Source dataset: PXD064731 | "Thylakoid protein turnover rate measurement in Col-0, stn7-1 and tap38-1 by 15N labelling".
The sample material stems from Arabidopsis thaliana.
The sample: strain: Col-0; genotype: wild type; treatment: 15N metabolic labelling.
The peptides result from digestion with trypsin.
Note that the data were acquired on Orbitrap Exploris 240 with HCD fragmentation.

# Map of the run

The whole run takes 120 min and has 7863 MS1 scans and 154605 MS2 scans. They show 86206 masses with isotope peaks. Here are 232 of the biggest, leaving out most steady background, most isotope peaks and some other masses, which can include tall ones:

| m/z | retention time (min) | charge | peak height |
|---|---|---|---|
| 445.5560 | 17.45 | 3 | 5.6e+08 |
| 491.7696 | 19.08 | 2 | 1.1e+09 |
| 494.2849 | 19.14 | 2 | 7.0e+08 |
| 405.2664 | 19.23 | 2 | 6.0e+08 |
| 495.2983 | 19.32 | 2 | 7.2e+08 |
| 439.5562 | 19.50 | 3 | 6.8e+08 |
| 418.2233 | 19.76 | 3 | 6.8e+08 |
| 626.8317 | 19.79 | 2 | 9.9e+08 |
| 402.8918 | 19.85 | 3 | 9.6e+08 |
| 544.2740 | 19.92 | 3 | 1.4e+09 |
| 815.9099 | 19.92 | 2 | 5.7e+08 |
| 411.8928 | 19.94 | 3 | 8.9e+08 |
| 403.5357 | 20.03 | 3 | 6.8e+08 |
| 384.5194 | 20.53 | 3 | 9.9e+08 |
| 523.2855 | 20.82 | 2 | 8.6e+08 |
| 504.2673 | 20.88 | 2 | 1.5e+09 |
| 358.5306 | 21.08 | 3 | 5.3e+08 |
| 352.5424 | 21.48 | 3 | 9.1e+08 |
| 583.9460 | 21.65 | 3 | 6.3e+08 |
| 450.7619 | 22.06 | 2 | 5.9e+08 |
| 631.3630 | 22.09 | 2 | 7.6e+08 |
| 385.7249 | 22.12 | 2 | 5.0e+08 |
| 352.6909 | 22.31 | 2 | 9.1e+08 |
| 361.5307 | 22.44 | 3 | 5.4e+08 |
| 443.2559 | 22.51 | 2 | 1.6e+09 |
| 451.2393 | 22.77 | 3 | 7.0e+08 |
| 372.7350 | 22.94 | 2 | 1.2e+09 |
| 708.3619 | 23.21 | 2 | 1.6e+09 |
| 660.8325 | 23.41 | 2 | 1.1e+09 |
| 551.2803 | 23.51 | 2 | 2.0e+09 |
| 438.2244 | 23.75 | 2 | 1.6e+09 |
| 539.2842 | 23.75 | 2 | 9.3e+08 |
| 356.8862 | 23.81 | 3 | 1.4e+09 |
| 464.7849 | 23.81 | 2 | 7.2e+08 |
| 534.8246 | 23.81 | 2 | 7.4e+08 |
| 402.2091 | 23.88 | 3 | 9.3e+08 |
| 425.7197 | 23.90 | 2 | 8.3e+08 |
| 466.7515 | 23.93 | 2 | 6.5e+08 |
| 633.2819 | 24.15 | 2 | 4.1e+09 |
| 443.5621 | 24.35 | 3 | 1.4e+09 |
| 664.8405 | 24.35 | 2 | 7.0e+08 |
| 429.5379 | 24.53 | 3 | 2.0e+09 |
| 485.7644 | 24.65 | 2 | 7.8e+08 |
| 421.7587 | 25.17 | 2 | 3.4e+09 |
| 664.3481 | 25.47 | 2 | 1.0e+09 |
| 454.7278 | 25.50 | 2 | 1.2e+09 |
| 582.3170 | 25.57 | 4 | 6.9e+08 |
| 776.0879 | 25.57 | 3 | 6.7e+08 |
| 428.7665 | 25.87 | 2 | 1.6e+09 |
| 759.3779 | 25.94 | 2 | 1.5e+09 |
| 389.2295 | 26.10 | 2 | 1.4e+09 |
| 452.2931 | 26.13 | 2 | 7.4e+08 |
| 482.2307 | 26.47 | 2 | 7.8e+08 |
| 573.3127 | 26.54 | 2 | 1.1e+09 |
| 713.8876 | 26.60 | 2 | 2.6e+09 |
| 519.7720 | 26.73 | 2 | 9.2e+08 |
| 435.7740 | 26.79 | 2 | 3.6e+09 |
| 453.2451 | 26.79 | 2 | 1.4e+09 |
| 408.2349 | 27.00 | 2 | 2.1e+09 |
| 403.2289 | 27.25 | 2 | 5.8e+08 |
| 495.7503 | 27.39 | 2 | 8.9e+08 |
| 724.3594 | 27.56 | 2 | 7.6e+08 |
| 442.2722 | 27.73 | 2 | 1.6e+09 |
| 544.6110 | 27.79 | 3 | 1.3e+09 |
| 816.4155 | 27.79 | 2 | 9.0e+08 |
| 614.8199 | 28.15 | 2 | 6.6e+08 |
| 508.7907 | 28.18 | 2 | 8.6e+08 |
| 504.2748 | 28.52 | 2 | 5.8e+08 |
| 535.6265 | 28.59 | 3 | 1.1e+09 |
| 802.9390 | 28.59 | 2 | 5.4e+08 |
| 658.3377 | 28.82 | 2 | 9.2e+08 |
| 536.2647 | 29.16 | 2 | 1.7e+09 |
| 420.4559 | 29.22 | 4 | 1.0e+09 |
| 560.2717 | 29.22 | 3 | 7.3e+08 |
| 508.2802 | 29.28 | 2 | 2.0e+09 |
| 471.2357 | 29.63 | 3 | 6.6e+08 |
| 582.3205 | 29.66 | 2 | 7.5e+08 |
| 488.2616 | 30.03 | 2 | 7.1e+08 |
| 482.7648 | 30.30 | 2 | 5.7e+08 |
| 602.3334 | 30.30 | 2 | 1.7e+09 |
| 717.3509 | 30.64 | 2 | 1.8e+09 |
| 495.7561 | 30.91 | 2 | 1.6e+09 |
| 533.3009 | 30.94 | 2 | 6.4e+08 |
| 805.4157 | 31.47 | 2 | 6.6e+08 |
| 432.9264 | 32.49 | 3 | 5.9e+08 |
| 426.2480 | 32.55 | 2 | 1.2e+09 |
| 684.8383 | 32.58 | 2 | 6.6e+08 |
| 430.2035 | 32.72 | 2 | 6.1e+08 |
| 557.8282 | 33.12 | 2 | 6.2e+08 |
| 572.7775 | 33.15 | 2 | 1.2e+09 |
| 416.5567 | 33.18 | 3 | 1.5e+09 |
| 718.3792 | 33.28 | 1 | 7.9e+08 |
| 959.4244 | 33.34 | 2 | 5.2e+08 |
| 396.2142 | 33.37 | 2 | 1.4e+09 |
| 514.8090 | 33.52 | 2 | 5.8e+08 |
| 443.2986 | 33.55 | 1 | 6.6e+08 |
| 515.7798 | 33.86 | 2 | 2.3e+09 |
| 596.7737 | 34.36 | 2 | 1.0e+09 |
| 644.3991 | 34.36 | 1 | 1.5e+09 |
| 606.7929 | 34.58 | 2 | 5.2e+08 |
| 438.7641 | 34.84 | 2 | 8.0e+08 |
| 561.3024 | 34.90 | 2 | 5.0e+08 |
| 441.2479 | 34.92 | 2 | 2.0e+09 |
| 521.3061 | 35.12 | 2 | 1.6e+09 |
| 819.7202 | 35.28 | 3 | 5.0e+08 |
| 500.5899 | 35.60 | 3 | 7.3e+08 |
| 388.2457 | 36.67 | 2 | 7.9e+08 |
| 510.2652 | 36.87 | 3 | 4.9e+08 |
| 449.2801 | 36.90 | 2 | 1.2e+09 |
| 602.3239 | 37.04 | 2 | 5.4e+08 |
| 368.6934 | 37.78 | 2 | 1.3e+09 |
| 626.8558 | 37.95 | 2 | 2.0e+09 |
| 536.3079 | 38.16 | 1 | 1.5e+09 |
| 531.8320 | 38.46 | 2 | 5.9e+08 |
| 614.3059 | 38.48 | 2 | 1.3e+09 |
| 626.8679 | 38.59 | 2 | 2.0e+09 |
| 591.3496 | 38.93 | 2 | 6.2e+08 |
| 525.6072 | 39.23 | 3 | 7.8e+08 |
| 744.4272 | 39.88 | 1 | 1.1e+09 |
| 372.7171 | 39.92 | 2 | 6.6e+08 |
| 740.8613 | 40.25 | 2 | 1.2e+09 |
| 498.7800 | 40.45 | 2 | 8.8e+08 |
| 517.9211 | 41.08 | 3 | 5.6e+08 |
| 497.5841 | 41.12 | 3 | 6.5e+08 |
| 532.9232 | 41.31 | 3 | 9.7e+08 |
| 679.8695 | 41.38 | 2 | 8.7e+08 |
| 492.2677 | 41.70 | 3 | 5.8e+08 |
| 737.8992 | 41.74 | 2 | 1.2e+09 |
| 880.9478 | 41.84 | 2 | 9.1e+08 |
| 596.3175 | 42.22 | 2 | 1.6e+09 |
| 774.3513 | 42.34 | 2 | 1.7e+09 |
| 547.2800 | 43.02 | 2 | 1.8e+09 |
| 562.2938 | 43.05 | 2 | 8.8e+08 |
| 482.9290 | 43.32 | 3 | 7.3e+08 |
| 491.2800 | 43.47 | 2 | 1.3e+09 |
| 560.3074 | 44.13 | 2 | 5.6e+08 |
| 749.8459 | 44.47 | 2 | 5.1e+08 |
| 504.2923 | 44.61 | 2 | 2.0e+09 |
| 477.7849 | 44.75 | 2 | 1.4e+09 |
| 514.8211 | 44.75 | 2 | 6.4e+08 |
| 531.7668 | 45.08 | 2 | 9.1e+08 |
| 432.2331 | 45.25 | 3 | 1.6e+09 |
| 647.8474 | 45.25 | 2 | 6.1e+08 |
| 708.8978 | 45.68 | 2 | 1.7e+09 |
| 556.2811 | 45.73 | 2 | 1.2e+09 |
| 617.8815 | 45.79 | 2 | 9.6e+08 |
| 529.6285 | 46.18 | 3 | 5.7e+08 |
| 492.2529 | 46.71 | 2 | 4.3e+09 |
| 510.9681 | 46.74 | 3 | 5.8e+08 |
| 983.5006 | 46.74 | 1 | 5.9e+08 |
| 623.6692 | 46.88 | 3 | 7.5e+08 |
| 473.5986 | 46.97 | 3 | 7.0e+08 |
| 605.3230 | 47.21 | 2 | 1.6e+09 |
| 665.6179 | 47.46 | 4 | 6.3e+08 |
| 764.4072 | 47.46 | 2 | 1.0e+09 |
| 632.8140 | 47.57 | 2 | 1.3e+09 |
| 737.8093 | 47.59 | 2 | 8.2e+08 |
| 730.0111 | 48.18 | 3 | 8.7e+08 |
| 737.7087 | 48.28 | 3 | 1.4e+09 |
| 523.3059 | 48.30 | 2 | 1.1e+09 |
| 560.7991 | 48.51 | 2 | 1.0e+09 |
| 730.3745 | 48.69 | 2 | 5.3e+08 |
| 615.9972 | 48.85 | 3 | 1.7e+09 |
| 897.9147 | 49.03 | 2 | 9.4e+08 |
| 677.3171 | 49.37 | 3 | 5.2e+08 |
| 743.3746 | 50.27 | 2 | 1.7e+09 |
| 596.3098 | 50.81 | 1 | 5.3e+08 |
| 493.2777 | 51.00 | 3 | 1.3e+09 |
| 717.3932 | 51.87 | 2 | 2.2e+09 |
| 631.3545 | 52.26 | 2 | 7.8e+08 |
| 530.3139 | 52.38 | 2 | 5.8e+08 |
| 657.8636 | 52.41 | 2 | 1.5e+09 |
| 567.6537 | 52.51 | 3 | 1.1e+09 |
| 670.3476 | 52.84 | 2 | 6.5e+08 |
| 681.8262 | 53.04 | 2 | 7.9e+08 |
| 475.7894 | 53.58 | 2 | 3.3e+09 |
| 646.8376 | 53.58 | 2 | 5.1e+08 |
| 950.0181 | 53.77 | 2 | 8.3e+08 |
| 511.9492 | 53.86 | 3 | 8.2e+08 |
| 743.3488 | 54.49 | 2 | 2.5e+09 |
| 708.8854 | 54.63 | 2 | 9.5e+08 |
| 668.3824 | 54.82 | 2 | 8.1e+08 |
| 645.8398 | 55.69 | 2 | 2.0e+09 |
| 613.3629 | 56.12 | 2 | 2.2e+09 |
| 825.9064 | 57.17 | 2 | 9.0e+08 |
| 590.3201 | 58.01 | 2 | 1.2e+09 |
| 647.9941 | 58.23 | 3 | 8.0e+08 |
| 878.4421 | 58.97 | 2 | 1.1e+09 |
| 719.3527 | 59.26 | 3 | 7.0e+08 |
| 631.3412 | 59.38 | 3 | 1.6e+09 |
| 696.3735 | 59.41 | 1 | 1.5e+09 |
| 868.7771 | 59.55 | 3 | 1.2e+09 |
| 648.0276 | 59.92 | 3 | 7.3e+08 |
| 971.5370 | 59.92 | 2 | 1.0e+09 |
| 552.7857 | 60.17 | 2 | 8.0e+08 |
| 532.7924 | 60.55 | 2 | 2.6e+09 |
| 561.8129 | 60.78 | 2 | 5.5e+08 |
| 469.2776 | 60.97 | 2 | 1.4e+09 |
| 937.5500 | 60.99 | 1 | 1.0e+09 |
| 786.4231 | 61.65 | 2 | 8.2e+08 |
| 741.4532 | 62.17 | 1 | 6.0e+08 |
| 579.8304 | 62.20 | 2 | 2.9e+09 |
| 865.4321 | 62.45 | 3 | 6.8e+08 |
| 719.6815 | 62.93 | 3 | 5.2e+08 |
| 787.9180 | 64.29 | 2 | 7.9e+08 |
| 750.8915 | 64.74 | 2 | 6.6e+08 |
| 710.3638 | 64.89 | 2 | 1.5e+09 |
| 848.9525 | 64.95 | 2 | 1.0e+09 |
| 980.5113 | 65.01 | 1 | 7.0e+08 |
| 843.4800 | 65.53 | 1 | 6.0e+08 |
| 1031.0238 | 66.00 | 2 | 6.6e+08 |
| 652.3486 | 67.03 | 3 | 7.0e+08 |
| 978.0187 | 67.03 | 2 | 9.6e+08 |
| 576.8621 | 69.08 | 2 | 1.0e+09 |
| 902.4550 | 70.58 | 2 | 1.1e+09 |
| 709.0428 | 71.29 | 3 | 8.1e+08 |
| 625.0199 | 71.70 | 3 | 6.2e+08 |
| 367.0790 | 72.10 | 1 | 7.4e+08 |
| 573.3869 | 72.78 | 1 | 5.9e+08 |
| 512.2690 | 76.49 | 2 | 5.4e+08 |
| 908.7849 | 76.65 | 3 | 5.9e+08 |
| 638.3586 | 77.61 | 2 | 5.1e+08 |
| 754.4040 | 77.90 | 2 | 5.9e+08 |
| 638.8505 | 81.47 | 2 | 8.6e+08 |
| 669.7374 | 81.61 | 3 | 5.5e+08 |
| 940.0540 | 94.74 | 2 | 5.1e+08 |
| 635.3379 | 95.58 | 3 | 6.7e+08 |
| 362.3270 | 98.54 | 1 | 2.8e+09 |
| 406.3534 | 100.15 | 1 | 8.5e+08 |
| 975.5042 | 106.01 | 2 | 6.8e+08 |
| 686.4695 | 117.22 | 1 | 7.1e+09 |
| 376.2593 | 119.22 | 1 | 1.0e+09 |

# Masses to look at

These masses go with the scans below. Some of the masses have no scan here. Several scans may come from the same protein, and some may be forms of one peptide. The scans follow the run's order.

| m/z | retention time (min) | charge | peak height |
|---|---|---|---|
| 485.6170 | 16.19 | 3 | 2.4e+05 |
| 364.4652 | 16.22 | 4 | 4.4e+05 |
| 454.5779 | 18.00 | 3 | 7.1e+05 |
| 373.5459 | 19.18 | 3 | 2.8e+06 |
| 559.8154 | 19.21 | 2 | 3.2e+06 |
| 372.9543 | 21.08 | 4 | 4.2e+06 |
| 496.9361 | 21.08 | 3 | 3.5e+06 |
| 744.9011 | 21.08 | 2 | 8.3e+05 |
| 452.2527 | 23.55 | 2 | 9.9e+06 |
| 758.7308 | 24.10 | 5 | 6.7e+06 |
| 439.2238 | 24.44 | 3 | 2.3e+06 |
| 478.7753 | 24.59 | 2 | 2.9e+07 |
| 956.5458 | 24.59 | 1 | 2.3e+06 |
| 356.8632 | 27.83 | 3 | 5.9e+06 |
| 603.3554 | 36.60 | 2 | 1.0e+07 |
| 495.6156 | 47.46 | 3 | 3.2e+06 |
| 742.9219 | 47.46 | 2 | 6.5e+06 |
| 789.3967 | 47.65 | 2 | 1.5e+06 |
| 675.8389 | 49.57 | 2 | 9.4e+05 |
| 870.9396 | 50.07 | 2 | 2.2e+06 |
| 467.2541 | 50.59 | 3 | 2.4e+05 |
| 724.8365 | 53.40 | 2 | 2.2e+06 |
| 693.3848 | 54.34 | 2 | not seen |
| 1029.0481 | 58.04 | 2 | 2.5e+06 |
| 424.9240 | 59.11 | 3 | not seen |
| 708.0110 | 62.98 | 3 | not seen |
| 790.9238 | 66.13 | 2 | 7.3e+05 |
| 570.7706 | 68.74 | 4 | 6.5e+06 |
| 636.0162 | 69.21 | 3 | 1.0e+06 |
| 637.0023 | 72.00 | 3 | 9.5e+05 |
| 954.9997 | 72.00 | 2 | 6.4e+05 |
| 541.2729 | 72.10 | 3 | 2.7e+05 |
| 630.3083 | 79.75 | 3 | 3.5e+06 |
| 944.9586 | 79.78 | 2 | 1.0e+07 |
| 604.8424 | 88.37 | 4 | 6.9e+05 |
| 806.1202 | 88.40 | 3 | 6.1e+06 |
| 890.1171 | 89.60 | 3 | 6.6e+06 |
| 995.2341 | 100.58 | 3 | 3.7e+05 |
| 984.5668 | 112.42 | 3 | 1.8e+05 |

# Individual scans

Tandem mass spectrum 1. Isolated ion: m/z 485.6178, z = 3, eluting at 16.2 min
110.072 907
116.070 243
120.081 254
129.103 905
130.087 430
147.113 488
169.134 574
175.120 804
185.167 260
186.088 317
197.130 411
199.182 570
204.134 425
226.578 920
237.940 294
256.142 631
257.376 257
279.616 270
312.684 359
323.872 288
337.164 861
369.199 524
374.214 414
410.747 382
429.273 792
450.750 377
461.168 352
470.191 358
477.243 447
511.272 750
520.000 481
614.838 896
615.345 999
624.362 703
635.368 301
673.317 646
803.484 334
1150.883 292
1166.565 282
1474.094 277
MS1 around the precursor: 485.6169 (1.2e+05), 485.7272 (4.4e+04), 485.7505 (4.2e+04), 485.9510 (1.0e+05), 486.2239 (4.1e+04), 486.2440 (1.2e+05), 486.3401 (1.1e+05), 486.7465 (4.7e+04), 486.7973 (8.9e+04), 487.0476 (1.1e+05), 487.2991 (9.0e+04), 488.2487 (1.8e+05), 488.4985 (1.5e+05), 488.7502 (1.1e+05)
Proposed sequence: IIHRDPVLHAQR - very high, 99%
Source protein: Zinc knuckle (CCHC-type) family protein (At5g20220, A0A1P8BB42)
Ion assignments: {"615.345": "y10^2+ 13C", "110.072": "immonium H", "614.838": "y10^2+", "337.164": "internal HAQ", "175.120": "y1", "511.272": "y4", "624.362": "y5", "256.142": "y4^2+", "199.182": "a2", "374.214": "y3", "410.747": "y7^2+", "312.684": "y5^2+", "635.368": "b5"}

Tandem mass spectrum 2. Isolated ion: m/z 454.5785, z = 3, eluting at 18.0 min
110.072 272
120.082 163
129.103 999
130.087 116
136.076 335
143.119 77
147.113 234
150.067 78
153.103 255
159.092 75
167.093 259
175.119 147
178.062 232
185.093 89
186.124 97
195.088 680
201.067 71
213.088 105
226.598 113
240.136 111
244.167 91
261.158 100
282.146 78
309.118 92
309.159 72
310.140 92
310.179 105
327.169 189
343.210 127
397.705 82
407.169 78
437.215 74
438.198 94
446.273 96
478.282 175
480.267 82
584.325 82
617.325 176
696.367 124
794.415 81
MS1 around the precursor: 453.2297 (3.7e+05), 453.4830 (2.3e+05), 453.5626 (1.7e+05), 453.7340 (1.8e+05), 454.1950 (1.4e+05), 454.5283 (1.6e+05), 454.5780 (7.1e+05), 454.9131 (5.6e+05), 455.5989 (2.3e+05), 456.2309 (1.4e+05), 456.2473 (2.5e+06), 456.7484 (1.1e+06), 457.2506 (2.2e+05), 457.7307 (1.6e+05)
Proposed sequence: GHPDPLKGDALNK - very high, 99%
Source protein: Protein MODIFIED TRANSPORT TO THE VACUOLE 1 (MTV1, Q9C5H4)
Ion assignments: {"129.103": "y1-H2O", "195.088": "b2", "110.072": "immonium H", "167.093": "a2", "147.113": "y1", "617.325": "y6", "478.282": "y9^2+", "130.087": "y1-NH3", "261.158": "y2", "310.140": "internal PDP", "584.325": "y11^2+", "407.169": "b4", "309.159": "b6^2+"}

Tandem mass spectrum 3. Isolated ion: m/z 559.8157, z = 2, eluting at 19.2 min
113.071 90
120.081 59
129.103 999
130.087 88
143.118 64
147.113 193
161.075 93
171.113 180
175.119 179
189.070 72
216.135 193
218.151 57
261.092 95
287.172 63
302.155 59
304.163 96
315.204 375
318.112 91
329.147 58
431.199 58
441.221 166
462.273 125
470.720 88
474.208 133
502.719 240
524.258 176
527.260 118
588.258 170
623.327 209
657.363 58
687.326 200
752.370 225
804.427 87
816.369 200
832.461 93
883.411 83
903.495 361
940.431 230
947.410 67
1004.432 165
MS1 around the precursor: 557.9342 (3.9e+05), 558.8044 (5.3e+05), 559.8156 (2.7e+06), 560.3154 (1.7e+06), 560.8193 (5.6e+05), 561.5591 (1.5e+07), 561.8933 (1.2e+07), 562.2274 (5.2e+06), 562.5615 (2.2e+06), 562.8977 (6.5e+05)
Proposed sequence: SKAEQIFPAK - very high, 99%
Source protein: Epimerase family protein SDR39U1 homolog, chloroplastic (GC1, Q9SJU9)
Ion assignments: {"129.103": "y1-H2O", "315.204": "y3", "903.495": "y8", "216.135": "b2", "147.113": "y1", "462.273": "y4", "832.461": "y7", "130.087": "y1-NH3", "804.427": "b7", "287.172": "b3", "120.081": "immonium F", "657.363": "b6", "329.147": "internal AEQ", "218.151": "y2"}

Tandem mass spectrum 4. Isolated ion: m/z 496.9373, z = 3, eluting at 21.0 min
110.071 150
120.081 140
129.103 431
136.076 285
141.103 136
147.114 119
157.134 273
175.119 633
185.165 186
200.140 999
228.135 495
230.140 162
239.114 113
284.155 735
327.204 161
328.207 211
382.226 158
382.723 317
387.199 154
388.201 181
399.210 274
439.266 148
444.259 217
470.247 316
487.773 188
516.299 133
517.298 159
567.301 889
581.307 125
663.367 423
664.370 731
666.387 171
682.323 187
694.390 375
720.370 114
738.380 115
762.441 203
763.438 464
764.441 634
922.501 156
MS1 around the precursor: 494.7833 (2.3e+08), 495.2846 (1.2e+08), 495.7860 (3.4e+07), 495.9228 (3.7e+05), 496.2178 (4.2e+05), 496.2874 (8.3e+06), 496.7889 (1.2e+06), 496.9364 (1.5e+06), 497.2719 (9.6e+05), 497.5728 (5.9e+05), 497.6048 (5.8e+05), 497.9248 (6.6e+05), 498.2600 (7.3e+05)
Proposed sequence: ALTHTGLIDPASHR - very high, 99%
Source protein: hypothetical protein (AXX17_At3g07450, A0A384LA38)
Ion assignments: {"567.301": "y5", "284.155": "y5^2+", "175.119": "y1", "694.390": "b7", "470.247": "y4", "399.210": "y3", "157.134": "a2", "682.323": "y6", "922.501": "b9", "110.071": "immonium H", "581.307": "b6"}

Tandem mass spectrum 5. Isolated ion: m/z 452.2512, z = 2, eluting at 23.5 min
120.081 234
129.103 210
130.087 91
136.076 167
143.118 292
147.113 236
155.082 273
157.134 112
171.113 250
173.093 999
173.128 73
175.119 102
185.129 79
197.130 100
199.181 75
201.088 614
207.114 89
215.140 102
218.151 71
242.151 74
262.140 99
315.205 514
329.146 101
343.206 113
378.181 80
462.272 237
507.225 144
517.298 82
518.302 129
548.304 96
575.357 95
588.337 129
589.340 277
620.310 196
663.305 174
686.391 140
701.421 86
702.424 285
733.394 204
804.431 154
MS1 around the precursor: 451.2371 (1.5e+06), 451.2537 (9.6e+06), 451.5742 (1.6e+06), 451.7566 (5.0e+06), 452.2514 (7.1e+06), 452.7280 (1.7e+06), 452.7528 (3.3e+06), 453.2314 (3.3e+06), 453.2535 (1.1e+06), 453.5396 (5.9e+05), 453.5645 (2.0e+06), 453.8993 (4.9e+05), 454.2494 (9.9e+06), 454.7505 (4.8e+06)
Relative to scan 3, the neutral mass is about 215.13 Da lighter. The peaks in common include scan 3's y1, y2, y3 and y4.
Proposed sequence: AEQIFPAK - very high, 99%
Source protein: Epimerase family protein SDR39U1 homolog, chloroplastic (GC1, Q9SJU9)
Ion assignments: {"173.093": "a2", "201.088": "b2", "315.205": "y3", "462.272": "y4", "147.113": "y1", "120.081": "immonium F", "129.103": "y1-H2O", "686.391": "y6-NH3", "329.146": "b3", "575.357": "y5", "130.087": "y1-NH3", "242.151": "internal QI", "218.151": "y2"}

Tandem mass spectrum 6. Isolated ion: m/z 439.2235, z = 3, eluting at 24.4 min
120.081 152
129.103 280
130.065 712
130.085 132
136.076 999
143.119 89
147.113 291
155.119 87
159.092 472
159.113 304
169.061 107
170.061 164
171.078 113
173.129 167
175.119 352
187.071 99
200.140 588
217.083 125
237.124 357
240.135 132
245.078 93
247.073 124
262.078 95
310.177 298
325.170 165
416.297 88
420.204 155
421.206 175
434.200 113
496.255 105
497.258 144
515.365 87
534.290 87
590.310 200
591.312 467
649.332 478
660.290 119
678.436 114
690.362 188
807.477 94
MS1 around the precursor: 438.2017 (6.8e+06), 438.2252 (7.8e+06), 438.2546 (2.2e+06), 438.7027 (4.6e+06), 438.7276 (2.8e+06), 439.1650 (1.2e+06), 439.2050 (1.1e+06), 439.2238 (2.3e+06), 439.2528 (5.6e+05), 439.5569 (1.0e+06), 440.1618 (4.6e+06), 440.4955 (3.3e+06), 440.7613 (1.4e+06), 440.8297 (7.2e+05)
Proposed sequence: TYDEEYVLKR - very high, 99%
Source protein: hypothetical protein (AXX17_At3g07450, A0A384LA38)
Ion assignments: {"136.076": "immonium Y", "200.140": "y3-NH3^2+", "237.124": "a2", "175.119": "y1", "678.436": "y5", "807.477": "y6", "416.297": "y3", "515.365": "y4"}

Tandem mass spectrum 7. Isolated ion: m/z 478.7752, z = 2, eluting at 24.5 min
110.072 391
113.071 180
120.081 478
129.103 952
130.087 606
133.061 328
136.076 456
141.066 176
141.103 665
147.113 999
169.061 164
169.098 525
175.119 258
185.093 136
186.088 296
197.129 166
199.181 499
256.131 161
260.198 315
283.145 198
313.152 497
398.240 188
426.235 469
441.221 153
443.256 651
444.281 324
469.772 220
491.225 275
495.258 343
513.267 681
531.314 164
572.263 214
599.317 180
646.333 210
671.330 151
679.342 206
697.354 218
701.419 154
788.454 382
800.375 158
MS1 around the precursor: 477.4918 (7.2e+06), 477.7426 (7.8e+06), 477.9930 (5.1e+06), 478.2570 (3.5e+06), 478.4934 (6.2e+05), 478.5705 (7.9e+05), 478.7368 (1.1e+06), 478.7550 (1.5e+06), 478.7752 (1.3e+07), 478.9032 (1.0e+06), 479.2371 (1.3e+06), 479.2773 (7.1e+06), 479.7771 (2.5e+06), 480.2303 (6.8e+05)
Proposed sequence: SPQIPSSIK - very high, 99%
Source protein: ADP-ribosyl cyclase/cyclic ADP-ribose hydrolase (AN1_LOCUS18396, A0A654FQ81)
Ion assignments: {"147.113": "y1", "129.103": "y1-H2O", "130.087": "y1-NH3", "313.152": "b3", "426.235": "b4", "260.198": "y2", "469.772": "precursor-H2O^2+", "697.354": "b7", "679.342": "b7-H2O", "398.240": "a4", "531.314": "y5", "185.093": "b2"}

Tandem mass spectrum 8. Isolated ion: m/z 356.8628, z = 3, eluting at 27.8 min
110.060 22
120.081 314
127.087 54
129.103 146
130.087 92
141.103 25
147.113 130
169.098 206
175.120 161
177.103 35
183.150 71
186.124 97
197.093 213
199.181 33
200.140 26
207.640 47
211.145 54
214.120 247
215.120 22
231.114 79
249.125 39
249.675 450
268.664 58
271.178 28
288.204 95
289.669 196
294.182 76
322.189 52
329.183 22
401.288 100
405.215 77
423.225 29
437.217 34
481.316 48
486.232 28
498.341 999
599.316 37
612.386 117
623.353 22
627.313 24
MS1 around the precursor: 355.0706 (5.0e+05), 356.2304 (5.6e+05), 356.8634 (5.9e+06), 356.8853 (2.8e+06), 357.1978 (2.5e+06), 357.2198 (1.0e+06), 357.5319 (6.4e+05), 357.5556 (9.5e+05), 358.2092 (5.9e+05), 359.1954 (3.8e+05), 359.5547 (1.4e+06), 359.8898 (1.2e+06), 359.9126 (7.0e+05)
Proposed sequence: AKELGFEFK - very high, 99%
Source protein: Epimerase family protein SDR39U1 homolog, chloroplastic (GC1, Q9SJU9)
Ion assignments: {"120.081": "immonium F", "129.103": "y1-H2O", "147.113": "y1", "130.087": "y1-NH3", "405.215": "y3-H2O", "294.182": "y2", "423.225": "y3", "200.140": "b2", "627.313": "y5", "329.183": "b3"}

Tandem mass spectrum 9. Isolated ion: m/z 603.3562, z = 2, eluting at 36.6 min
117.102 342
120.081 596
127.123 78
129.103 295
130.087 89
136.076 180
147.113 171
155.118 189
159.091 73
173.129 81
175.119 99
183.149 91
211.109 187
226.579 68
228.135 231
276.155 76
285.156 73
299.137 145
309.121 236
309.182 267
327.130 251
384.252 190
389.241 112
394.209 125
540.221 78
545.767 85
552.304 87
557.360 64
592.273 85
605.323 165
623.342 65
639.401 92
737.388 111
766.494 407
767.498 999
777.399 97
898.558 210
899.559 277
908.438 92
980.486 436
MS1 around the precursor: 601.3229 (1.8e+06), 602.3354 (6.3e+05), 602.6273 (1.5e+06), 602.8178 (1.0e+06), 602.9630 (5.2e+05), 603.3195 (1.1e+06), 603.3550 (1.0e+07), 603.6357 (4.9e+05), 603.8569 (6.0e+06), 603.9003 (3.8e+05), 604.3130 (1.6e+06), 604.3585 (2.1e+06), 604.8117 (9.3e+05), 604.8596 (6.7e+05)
Proposed sequence: [Gln->pyro-Glu]-QGASIPLVRPGK - high, 90%
Source protein: Preprotein translocase subunit SCY1, chloroplastic (SCY1, Q38885)
Ion assignments: {"766.494": "y7", "129.103": "y1-H2O", "327.130": "b4", "309.121": "b4-H2O", "147.113": "y1", "299.137": "a4", "130.087": "y1-NH3"}

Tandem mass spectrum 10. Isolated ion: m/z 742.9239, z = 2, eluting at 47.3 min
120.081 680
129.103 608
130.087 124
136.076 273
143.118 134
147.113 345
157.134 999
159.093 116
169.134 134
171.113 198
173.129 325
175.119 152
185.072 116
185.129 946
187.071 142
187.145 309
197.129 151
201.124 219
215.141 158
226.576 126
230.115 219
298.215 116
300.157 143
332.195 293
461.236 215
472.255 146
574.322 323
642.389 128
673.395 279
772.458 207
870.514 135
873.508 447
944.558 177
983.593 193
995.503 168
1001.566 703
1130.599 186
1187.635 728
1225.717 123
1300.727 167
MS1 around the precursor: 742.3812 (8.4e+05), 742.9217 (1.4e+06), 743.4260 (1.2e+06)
Proposed sequence: ALLGEGATVVLEGQK - very high, 99%
Source protein: Epimerase family protein SDR39U1 homolog, chloroplastic (GC1, Q9SJU9)
Ion assignments: {"157.134": "a2", "185.129": "b2", "1187.635": "y12", "1001.566": "y10", "129.103": "y1-H2O", "873.508": "y8", "147.113": "y1", "173.129": "internal TV-CO", "574.322": "y5", "332.195": "y3", "673.395": "y6", "201.124": "internal TV", "230.115": "internal GAT", "461.236": "y4", "772.458": "y7", "171.113": "internal LG", "1130.599": "y11", "944.558": "y9", "1300.727": "y13", "300.157": "internal LGE", "187.071": "internal GE", "143.118": "internal LG-CO", "130.087": "y1-NH3", "298.215": "b3"}

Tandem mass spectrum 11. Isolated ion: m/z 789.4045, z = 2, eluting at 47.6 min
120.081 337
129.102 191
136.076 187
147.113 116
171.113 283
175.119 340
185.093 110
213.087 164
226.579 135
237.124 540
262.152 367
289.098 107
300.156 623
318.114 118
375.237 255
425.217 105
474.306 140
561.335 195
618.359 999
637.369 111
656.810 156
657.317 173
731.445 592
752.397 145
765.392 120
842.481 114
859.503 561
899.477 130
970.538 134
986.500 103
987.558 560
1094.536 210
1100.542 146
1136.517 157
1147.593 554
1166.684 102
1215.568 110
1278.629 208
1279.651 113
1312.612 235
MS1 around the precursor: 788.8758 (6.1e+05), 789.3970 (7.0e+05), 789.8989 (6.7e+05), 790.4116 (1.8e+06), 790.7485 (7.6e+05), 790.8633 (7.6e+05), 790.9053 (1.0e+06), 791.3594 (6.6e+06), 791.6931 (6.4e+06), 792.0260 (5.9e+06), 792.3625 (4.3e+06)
Proposed sequence: LGEMC[Carbamidomethyl]QQLGSVLSR - high, 90%
Source protein: Epimerase family protein SDR39U1 homolog, chloroplastic (GC1, Q9SJU9)
Ion assignments: {"618.359": "y6", "300.156": "b3", "731.445": "y7", "859.503": "y8", "987.558": "y9", "1147.593": "y10", "262.152": "y2", "175.119": "y1", "171.113": "b2", "375.237": "y3", "1278.629": "y11", "561.335": "y5", "474.306": "y4", "970.538": "y9-NH3", "318.114": "internal GEM", "842.481": "y8-NH3", "289.098": "internal C[Carbamidomethyl]Q"}

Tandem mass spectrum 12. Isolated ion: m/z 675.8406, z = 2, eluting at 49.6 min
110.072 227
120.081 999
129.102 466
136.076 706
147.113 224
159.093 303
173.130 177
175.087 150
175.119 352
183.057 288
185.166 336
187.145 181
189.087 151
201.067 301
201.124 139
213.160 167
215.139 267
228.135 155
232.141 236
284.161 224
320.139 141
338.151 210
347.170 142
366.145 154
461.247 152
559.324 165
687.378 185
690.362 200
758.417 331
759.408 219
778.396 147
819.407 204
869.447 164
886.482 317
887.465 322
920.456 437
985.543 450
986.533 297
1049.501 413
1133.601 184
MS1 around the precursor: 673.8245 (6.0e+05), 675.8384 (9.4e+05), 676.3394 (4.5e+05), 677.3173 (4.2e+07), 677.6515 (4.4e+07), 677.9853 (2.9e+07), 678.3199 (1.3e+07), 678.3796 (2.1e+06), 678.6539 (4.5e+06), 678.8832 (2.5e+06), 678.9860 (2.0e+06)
Proposed sequence: TSIETEMEALAR - high, 90%
Source protein: SLH domain-containing protein (Q9FHB9)
Ion assignments: {"920.456": "y8", "1049.501": "y9", "175.119": "y1", "284.161": "b3-H2O", "819.407": "y7", "690.362": "y6", "559.324": "y5", "189.087": "b2"}

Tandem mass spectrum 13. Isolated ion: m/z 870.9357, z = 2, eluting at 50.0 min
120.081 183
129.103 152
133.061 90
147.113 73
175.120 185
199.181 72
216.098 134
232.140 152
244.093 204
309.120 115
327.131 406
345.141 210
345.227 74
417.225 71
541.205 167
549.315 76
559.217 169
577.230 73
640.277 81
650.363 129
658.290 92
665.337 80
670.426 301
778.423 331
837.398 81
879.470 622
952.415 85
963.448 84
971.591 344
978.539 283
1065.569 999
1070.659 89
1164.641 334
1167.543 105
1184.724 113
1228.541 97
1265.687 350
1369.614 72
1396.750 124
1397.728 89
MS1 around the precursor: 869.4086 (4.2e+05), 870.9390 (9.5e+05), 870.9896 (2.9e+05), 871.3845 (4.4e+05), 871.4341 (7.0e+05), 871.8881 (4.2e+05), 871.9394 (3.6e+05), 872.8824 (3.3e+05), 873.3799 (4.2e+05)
Proposed sequence: ESQMTVSVTGATGFIGR - very high, 99%
Source protein: Epimerase family protein SDR39U1 homolog, chloroplastic (GC1, Q9SJU9)
Ion assignments: {"1065.569": "y11", "879.470": "y9", "327.131": "b3-H2O", "1265.687": "y13", "1164.641": "y12", "778.423": "y8", "978.539": "y10", "345.141": "b3", "175.120": "y1", "120.081": "immonium F", "559.217": "b5-H2O", "232.140": "y2", "216.098": "internal SQ", "650.363": "y6", "658.290": "b6-H2O", "963.448": "b9", "549.315": "y5", "345.227": "y3", "577.230": "b5"}

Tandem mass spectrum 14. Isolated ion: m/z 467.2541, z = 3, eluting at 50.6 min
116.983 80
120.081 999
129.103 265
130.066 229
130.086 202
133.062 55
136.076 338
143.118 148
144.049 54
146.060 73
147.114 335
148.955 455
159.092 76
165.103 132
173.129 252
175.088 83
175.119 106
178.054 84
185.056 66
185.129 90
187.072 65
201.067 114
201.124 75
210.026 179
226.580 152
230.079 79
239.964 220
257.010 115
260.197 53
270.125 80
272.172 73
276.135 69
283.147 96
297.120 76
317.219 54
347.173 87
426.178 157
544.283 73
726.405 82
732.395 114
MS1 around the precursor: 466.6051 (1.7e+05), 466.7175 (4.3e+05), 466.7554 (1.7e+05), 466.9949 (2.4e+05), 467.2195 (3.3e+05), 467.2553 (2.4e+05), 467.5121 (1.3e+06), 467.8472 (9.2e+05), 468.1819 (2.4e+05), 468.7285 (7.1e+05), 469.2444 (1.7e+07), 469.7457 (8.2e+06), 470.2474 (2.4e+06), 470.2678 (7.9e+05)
Proposed sequence: FQIGEVFAHVPR - moderate, 70% / none of these - very low, 30%
Source protein: Prefoldin subunit 4 (PFD4, Q9M4B5), if the peptide is right
Ion assignments: {"120.081": "immonium F", "175.119": "y1", "726.405": "y6", "272.172": "y2", "276.135": "b2"}

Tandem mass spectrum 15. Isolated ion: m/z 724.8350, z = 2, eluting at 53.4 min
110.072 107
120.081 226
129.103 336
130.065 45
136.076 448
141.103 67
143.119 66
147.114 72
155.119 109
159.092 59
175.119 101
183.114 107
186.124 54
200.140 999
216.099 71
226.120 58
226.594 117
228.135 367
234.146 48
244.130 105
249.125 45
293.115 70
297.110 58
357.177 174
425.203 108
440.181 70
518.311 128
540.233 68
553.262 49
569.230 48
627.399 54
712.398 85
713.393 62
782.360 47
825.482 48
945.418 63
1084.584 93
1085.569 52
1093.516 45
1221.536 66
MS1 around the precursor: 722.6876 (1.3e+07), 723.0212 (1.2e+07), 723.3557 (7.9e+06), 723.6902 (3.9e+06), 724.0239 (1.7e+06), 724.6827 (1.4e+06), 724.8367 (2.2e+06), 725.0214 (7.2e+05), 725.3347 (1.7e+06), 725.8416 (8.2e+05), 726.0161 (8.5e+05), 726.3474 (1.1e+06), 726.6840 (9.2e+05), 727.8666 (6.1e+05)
Proposed sequence: NIEFYELDKYD - very high, 99%
Source protein: Preprotein translocase subunit SCY1, chloroplastic (SCY1, Q38885)
Ion assignments: {"200.140": "a2", "136.076": "immonium Y", "228.135": "b2", "120.081": "immonium F", "357.177": "b3", "425.203": "y3", "244.130": "internal DK", "293.115": "internal YE", "440.181": "internal EFY", "540.233": "y4", "1221.536": "y9", "945.418": "y7", "297.110": "y2", "569.230": "internal EFYE", "782.360": "y6"}

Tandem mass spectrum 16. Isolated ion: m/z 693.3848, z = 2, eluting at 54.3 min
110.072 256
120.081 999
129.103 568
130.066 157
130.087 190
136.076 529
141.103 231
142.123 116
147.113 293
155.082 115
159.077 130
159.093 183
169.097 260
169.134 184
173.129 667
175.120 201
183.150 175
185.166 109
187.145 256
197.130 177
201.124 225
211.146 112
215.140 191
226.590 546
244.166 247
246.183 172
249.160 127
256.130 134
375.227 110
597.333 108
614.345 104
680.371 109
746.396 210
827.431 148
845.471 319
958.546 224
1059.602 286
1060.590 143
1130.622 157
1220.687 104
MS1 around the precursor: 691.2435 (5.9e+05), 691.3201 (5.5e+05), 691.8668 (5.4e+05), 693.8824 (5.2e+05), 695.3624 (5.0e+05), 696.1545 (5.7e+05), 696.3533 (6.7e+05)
Proposed sequence: TGPATLVEELEVK - very high, 99%
Source protein: Phospholipid scramblase (At2g04940, A0A654EWZ5)
Ion assignments: {"129.103": "y1-H2O", "845.471": "y7", "147.113": "y1", "1059.602": "y9", "958.546": "y8", "746.396": "y6", "130.087": "y1-NH3", "246.183": "y2", "1130.622": "y10", "256.130": "b3", "159.077": "b2", "375.227": "y3", "614.345": "y11^2+"}

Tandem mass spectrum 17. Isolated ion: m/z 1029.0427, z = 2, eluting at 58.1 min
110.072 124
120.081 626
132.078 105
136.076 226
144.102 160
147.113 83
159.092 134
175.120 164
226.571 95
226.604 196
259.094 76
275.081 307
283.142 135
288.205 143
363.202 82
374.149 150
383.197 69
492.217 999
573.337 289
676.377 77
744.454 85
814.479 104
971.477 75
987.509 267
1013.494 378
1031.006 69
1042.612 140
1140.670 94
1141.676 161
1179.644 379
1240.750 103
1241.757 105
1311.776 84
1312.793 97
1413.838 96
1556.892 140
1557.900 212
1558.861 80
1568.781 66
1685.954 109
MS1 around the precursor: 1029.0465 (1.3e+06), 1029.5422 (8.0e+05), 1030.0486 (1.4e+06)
Proposed sequence: NC[Carbamidomethyl]VQGSTAVVNLAGLPISTR - high, 90%
Source protein: Epimerase family protein SDR39U1 homolog, chloroplastic (GC1, Q9SJU9)
Ion assignments: {"275.081": "b2", "573.337": "y5", "175.120": "y1", "374.149": "b3", "814.479": "y8", "1140.670": "y11", "363.202": "y3"}

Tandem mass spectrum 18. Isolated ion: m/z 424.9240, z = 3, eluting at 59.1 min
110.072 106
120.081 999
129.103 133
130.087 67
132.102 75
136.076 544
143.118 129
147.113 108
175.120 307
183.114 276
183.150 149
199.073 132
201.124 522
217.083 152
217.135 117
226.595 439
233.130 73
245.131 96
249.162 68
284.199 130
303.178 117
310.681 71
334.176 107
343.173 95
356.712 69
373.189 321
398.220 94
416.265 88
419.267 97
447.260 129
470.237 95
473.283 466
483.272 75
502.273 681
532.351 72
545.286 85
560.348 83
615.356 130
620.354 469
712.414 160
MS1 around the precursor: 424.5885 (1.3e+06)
Proposed sequence: LGIYIPLGGVNR as its M+1 isotope - very high, 99%
Source protein: Preprotein translocase subunit SCY1, chloroplastic (SCY1, Q38885)
Ion assignments: {"502.273": "y5", "136.076": "immonium Y", "175.120": "y1", "712.414": "y7", "615.356": "y6", "284.199": "b3", "143.118": "a2", "447.260": "b4", "334.176": "internal GIY", "419.267": "a4", "560.348": "b5", "532.351": "a5", "356.712": "y7^2+"}

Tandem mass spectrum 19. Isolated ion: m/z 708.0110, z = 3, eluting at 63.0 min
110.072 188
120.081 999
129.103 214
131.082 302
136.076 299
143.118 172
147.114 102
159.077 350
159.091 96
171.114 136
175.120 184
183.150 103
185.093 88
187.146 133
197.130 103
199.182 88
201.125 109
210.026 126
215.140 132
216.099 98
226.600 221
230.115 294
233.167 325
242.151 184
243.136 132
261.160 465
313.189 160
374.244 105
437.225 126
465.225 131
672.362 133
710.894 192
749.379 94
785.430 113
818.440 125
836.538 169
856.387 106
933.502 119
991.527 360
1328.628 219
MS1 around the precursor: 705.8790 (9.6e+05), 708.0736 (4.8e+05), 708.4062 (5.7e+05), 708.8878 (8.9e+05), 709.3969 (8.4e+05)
Proposed sequence: SAAVGGNHVPDLFDMFGSTAK as its M+1 isotope - moderate, 75% / none of these - very low, 25%
Source protein: Protein MODIFIED TRANSPORT TO THE VACUOLE 1 (MTV1, Q9C5H4), if the peptide is right
Ion assignments: {"120.081": "immonium F", "159.077": "b2", "131.082": "a2", "230.115": "b3", "1328.628": "y12", "129.103": "y1-H2O", "110.072": "immonium H", "242.151": "internal AAV", "201.125": "y2-NH3", "856.387": "y8", "147.114": "y1"}

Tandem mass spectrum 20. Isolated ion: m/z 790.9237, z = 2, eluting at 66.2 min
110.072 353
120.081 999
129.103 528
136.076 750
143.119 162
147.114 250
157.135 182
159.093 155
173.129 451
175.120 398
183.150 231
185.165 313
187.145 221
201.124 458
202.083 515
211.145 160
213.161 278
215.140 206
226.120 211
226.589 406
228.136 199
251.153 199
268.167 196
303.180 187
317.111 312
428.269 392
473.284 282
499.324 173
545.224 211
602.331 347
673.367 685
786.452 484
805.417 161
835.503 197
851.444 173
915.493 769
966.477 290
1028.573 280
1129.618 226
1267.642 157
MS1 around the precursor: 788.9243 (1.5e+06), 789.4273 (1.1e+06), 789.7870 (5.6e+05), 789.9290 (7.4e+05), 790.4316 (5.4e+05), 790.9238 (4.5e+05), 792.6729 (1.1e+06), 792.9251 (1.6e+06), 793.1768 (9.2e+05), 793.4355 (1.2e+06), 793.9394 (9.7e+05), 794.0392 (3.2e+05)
Proposed sequence: SILSTLDTFSGGGIGR - moderate, 65% / none of these - very low, 35%
Source protein: Preprotein translocase subunit SCY1, chloroplastic (SCY1, Q38885), if the peptide is right
Ion assignments: {"120.081": "immonium F", "202.083": "internal SGG", "201.124": "b2", "173.129": "a2", "175.120": "y1", "966.477": "y10", "228.136": "internal GGI", "851.444": "y9", "1267.642": "y13"}

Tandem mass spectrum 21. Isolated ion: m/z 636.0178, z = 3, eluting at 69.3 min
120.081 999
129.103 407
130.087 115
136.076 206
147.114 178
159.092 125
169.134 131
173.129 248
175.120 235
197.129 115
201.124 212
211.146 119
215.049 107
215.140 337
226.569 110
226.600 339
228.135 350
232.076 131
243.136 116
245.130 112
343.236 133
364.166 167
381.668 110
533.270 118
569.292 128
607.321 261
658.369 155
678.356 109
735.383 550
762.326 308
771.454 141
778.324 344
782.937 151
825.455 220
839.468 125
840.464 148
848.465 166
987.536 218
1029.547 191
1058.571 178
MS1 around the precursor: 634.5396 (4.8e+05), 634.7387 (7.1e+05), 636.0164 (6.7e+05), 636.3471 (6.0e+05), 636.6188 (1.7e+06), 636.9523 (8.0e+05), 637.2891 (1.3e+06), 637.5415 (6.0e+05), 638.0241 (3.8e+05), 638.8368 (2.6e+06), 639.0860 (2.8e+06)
Proposed sequence: RPFVASITDALGNELFR - high, 90%
Source protein: Phospholipid scramblase (At2g04940, A0A654EWZ5)
Ion assignments: {"120.081": "immonium F", "735.383": "y6", "175.120": "y1", "987.536": "b9", "1058.571": "b10", "848.465": "y7", "658.369": "b6", "771.454": "b7", "678.356": "y5"}

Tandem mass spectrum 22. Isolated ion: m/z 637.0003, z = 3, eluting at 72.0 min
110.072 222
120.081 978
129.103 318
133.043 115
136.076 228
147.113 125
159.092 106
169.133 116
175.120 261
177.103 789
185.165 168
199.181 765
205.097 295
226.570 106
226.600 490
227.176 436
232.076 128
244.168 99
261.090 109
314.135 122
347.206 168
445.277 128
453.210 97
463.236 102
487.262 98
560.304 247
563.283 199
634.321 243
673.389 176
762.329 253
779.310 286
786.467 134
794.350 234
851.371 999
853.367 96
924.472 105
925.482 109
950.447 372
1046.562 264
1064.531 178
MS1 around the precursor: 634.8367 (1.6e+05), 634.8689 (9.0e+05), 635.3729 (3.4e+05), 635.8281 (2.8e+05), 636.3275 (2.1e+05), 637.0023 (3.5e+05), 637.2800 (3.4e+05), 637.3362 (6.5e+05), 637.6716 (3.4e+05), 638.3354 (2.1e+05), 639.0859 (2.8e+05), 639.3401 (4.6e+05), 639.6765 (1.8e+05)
Proposed sequence: GFAGTSVLILVGC[Carbamidomethyl]ATDTAR - high, 90%
Source protein: Preprotein translocase subunit SCY1, chloroplastic (SCY1, Q38885)
Ion assignments: {"851.371": "y8", "120.081": "immonium F", "177.103": "a2", "199.181": "internal LI-CO", "227.176": "internal LI", "950.447": "y9", "205.097": "b2", "175.120": "y1", "634.321": "y6", "794.350": "y7", "563.283": "y5", "347.206": "y3", "232.076": "internal C[Carbamidomethyl]A", "133.043": "immonium C(cam)"}

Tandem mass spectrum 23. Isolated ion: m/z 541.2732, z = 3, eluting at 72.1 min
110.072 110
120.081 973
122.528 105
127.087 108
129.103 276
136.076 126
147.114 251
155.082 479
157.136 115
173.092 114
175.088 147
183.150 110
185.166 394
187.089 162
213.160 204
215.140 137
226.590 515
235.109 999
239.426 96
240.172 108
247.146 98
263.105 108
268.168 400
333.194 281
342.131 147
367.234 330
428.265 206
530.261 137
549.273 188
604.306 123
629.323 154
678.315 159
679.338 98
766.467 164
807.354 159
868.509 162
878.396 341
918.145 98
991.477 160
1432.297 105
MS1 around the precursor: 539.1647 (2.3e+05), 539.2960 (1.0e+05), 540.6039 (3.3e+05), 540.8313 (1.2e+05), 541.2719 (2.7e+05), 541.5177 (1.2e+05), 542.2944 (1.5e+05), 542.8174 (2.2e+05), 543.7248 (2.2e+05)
Proposed sequence: DFPGIVIAEESEWK as its M+2 isotope - very high, 99%
Source protein: Epimerase family protein SDR39U1 homolog, chloroplastic (GC1, Q9SJU9)
Ion assignments: {"235.109": "a2", "120.081": "immonium F", "155.082": "internal PG", "268.168": "internal PGI", "185.166": "internal IV-CO", "878.396": "y7", "367.234": "internal PGIV", "333.194": "y2", "129.103": "y1-H2O", "147.114": "y1", "213.160": "internal IV", "549.273": "y4", "991.477": "y8", "807.354": "y6", "678.315": "y5", "629.323": "b6", "530.261": "b5", "263.105": "b2", "127.087": "internal PG-CO"}

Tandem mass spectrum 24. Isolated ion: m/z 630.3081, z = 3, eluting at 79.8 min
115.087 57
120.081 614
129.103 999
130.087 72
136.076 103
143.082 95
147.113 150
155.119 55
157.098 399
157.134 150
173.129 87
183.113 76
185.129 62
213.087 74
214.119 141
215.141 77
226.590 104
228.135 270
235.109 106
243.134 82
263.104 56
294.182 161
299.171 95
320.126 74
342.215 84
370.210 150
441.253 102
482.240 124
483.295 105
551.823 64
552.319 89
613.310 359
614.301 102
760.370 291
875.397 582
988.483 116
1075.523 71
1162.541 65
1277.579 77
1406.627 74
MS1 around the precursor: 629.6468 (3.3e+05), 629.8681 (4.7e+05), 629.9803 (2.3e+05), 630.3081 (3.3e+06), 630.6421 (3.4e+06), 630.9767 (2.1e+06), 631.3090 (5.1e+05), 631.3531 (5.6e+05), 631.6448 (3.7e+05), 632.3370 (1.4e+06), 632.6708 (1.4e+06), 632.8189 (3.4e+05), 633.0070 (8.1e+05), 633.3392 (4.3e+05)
Proposed sequence: GVAAAIEDSSIDFGDFFK - very high, 99%
Source protein: Preprotein translocase subunit SCY1, chloroplastic (SCY1, Q38885)
Ion assignments: {"129.103": "a2", "120.081": "immonium F", "875.397": "y7", "157.098": "b2", "613.310": "y5", "760.370": "y6", "228.135": "b3", "294.182": "y2", "147.113": "y1", "157.134": "internal AI-CO", "370.210": "b5", "214.119": "internal AAA", "988.483": "y8", "235.109": "internal DF-CO", "483.295": "b6", "441.253": "y3", "299.171": "b4", "143.082": "internal AA", "342.215": "a5", "243.134": "internal IE", "1277.579": "y11", "215.141": "internal IE-CO", "320.126": "internal DFG", "1406.627": "y12", "130.087": "y1-NH3", "1075.523": "y9", "1162.541": "y10", "185.129": "internal AI", "115.087": "internal AA-CO", "263.104": "internal DF"}

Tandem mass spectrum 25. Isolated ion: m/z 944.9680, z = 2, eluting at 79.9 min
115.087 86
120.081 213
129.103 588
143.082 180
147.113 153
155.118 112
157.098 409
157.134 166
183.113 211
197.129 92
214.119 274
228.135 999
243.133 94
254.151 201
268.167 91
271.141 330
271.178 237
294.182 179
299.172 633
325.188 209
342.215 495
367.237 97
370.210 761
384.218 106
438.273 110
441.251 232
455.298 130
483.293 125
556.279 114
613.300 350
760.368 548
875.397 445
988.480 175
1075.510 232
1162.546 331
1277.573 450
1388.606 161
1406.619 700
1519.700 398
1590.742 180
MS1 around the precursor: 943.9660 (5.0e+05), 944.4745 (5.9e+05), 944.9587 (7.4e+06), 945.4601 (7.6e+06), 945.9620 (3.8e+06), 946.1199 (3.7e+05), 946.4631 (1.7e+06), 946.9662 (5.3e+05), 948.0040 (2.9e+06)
The same neutral mass as scan 24, in a different charge state and at about the same time. The peaks in common include that scan's y5, y6, y7, y8, y9, y10, y11 and y12.
Proposed sequence: GVAAAIEDSSIDFGDFFK - high, 90%
Source protein: Preprotein translocase subunit SCY1, chloroplastic (SCY1, Q38885)
Ion assignments: {"228.135": "b3", "370.210": "b5", "1406.619": "y12", "299.172": "b4", "129.103": "a2", "760.368": "y6", "342.215": "a5", "1277.573": "y11", "875.397": "y7", "157.098": "b2", "1519.700": "y13", "613.300": "y5", "1162.546": "y10", "214.119": "internal AAA", "271.178": "a4", "441.251": "y3", "1075.510": "y9", "120.081": "immonium F", "143.082": "internal AA", "1590.742": "y14", "294.182": "y2", "988.480": "y8", "1388.606": "y12-H2O", "147.113": "y1", "455.298": "a6", "483.293": "b6", "556.279": "y4", "243.133": "internal IE", "115.087": "internal AA-CO"}

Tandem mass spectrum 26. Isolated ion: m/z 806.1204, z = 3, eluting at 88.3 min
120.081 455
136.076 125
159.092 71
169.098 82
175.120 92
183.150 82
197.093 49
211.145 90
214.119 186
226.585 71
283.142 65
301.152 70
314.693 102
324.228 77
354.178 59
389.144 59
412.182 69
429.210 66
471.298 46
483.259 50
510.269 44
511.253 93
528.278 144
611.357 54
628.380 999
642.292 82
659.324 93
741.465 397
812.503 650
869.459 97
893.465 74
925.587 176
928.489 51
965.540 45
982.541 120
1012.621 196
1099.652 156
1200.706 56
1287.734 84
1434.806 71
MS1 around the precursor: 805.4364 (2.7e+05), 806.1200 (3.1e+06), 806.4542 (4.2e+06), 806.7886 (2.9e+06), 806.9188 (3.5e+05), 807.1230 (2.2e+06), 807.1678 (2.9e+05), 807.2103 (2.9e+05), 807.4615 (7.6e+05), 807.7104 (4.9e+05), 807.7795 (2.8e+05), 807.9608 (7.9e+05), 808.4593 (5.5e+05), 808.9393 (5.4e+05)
Proposed sequence: VNSAGVMPIIFSTSSLALPATLAR - very high, 99%
Source protein: Preprotein translocase subunit SCY1, chloroplastic (SCY1, Q38885)
Ion assignments: {"628.380": "y6", "812.503": "y8", "120.081": "immonium F", "741.465": "y7", "1012.621": "y10", "214.119": "b2", "925.587": "y9", "1099.652": "y11", "528.278": "b6", "982.541": "b10", "314.693": "y6^2+", "869.459": "b9", "659.324": "b7", "511.253": "b6-NH3", "175.120": "y1", "211.145": "internal PI", "1287.734": "y13", "169.098": "internal PA", "183.150": "internal PI-CO", "642.292": "b7-NH3", "324.228": "internal PII", "1434.806": "y14", "301.152": "b3", "412.182": "b5-NH3", "429.210": "b5", "283.142": "b3-H2O", "354.178": "b4-H2O", "1200.706": "y12", "611.357": "y6-NH3", "197.093": "b2-NH3", "471.298": "internal PIIF", "510.269": "b6-H2O"}

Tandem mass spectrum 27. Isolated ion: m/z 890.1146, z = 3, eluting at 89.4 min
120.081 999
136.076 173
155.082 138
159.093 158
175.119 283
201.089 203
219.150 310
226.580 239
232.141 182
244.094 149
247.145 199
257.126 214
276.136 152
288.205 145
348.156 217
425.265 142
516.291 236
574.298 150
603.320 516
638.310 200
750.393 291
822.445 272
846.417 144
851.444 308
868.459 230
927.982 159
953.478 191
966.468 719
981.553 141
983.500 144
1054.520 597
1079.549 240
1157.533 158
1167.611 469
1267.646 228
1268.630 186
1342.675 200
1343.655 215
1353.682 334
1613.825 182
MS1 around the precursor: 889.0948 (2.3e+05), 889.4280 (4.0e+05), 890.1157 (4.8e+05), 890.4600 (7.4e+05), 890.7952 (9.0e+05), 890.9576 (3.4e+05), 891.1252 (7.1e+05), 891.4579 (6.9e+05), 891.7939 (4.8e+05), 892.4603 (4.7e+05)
Proposed sequence: EAFVGNLDQNSILSTLDTFSGGGIGR - high, 90%
Source protein: Preprotein translocase subunit SCY1, chloroplastic (SCY1, Q38885)
Ion assignments: {"120.081": "immonium F", "966.468": "y10", "603.320": "y7", "219.150": "internal FV-CO", "851.444": "y9", "750.393": "y8", "175.119": "y1", "1079.549": "y11", "516.291": "y6", "1267.646": "y13", "348.156": "b3", "201.089": "b2", "247.145": "internal FV", "232.141": "y2", "1157.533": "b11-H2O", "244.094": "internal DQ"}

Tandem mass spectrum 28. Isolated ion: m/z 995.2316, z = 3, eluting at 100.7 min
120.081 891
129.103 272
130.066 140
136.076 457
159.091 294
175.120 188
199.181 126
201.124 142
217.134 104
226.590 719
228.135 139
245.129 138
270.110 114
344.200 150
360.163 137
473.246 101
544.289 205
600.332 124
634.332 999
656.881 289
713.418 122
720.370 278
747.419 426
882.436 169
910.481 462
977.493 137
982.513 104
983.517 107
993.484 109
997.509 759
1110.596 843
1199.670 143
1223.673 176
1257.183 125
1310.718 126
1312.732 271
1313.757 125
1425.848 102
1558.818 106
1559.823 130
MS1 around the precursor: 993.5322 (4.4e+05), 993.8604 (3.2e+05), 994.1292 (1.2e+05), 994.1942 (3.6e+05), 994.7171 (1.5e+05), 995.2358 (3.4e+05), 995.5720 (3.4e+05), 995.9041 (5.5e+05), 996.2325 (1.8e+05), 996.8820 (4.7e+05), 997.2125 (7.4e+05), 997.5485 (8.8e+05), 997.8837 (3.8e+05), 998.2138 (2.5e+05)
Proposed sequence: ISDLKLGNGTSLLIFTSIISYLPASFGR - high, 90%
Source protein: Preprotein translocase subunit SCY1, chloroplastic (SCY1, Q38885)
Ion assignments: {"634.332": "y6", "120.081": "immonium F", "1110.596": "y10", "997.509": "y9", "910.481": "y8", "136.076": "immonium Y", "747.419": "y7", "656.881": "b13^2+", "1312.732": "b13", "175.120": "y1", "1223.673": "y11", "1199.670": "b12", "201.124": "b2", "1559.823": "y14 13C", "1310.718": "y12", "600.332": "b12^2+", "713.418": "b14^2+", "983.517": "b10-NH3 13C", "1558.818": "y14", "982.513": "b10-NH3", "1425.848": "b14"}

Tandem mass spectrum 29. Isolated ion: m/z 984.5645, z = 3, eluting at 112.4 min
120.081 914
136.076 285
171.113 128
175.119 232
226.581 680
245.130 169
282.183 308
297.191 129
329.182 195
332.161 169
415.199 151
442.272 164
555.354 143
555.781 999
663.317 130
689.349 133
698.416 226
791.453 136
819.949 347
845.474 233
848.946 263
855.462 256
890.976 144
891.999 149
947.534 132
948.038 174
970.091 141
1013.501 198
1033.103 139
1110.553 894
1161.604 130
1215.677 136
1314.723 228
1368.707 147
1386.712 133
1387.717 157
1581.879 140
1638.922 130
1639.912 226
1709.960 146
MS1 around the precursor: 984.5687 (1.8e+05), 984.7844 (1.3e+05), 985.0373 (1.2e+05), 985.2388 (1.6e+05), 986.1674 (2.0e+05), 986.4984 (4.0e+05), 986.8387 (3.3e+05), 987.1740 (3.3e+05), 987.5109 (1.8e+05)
Proposed sequence: ISVLGSAFLAVLAAGPAVVEQITHLTAFR - high, 90%
Source protein: Preprotein translocase subunit SCY1, chloroplastic (SCY1, Q38885)
Ion assignments: {"120.081": "immonium F", "819.949": "y15^2+", "282.183": "b3-H2O", "855.462": "y16^2+", "845.474": "y7", "175.119": "y1", "1314.723": "y11", "1639.912": "y15 13C", "329.182": "internal LGSA", "948.038": "y18^2+ 13C", "1709.960": "y16", "890.976": "y17^2+", "1581.879": "y14", "791.453": "y14^2+", "947.534": "y18^2+", "1638.922": "y15"}

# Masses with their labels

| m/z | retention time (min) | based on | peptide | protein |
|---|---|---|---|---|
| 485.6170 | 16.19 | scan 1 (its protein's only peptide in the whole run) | IIHRDPVLHAQR | Zinc knuckle (CCHC-type) family protein (A0A1P8BB42) (rests on one peptide) |
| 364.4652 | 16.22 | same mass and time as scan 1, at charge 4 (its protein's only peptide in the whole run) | IIHRDPVLHAQR | Zinc knuckle (CCHC-type) family protein (A0A1P8BB42) (rests on one peptide) |
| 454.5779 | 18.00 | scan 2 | GHPDPLKGDALNK | MTV1 |
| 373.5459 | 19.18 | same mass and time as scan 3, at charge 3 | SKAEQIFPAK | GC1 |
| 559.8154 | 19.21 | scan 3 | SKAEQIFPAK | GC1 |
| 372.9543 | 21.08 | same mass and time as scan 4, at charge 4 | ALTHTGLIDPASHR | hypothetical protein (A0A384LA38) |
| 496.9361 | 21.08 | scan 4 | ALTHTGLIDPASHR | hypothetical protein (A0A384LA38) |
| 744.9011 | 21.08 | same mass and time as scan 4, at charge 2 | ALTHTGLIDPASHR | hypothetical protein (A0A384LA38) |
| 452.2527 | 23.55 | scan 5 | AEQIFPAK | GC1 |
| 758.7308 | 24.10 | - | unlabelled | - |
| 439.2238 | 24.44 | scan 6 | TYDEEYVLKR | hypothetical protein (A0A384LA38) |
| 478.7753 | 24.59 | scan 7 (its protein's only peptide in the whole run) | SPQIPSSIK | ADP-ribosyl cyclase/cyclic ADP-ribose hydrolase (A0A654FQ81) (rests on one peptide) |
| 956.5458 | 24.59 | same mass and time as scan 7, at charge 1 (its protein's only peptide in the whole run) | SPQIPSSIK | ADP-ribosyl cyclase/cyclic ADP-ribose hydrolase (A0A654FQ81) (rests on one peptide) |
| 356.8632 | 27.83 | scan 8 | AKELGFEFK | GC1 |
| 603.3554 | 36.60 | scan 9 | [Gln->pyro-Glu]-QGASIPLVRPGK | SCY1 |
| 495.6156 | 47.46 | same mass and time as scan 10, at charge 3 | ALLGEGATVVLEGQK | GC1 |
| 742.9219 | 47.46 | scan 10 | ALLGEGATVVLEGQK | GC1 |
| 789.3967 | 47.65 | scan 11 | LGEMC[Carbamidomethyl]QQLGSVLSR | GC1 |
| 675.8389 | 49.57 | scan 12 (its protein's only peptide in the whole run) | TSIETEMEALAR | SLH domain-containing protein (Q9FHB9) (rests on one peptide) |
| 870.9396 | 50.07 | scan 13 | ESQMTVSVTGATGFIGR | GC1 |
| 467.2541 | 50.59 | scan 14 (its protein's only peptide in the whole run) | FQIGEVFAHVPR (uncertain) | PFD4, if the peptide is right (rests on one peptide) |
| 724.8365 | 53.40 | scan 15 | NIEFYELDKYD | SCY1 |
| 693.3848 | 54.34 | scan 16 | TGPATLVEELEVK | Phospholipid scramblase (A0A654EWZ5) |
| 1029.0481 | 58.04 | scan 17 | NC[Carbamidomethyl]VQGSTAVVNLAGLPISTR | GC1 |
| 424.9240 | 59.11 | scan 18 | LGIYIPLGGVNR as its M+1 isotope | SCY1 |
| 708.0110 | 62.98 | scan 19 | SAAVGGNHVPDLFDMFGSTAK as its M+1 isotope (uncertain) | MTV1, if the peptide is right |
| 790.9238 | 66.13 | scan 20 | SILSTLDTFSGGGIGR (uncertain) | SCY1, if the peptide is right |
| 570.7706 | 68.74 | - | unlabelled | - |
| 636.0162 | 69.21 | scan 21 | RPFVASITDALGNELFR | Phospholipid scramblase (A0A654EWZ5) |
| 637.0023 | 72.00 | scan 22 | GFAGTSVLILVGC[Carbamidomethyl]ATDTAR | SCY1 |
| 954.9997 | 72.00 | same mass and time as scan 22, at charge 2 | GFAGTSVLILVGC[Carbamidomethyl]ATDTAR | SCY1 |
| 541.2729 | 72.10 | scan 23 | DFPGIVIAEESEWK as its M+2 isotope | GC1 |
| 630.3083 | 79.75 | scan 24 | GVAAAIEDSSIDFGDFFK | SCY1 |
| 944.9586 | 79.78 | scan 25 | GVAAAIEDSSIDFGDFFK | SCY1 |
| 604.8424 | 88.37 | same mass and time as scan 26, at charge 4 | VNSAGVMPIIFSTSSLALPATLAR | SCY1 |
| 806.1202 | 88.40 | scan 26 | VNSAGVMPIIFSTSSLALPATLAR | SCY1 |
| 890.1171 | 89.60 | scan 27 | EAFVGNLDQNSILSTLDTFSGGGIGR | SCY1 |
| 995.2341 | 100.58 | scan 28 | ISDLKLGNGTSLLIFTSIISYLPASFGR | SCY1 |
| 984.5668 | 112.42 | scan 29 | ISVLGSAFLAVLAAGPAVVEQITHLTAFR | SCY1 |

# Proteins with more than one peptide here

- Scans 3, 5, 8, 10, 11, 13, 17 and 23: 8 peptides of Epimerase family protein SDR39U1 homolog, chloroplastic (GC1, Q9SJU9). These scans cover residues 43-59, 80-123, 280-293, 306-320 and 326-334 of its 347 residues.
- Scans 4 and 6: 2 peptides of hypothetical protein (AXX17_At3g07450, A0A384LA38). These scans cover residues 71-84 and 111-120 of its 159 residues.
- Scans 9, 15, 18, 22, 24, 25, 26, 27, 28 and 29: 9 peptides of Preprotein translocase subunit SCY1, chloroplastic (SCY1, Q38885). These scans cover residues 118-135, 154-191, 290-317, 380-403, 456-467, 480-527 and 540-550 of its 551 residues. Scan 20 may belong here too.
- Scans 16 and 21: 2 peptides of Phospholipid scramblase (At2g04940, A0A654EWZ5). These scans cover residues 225-241 and 342-354 of its 392 residues.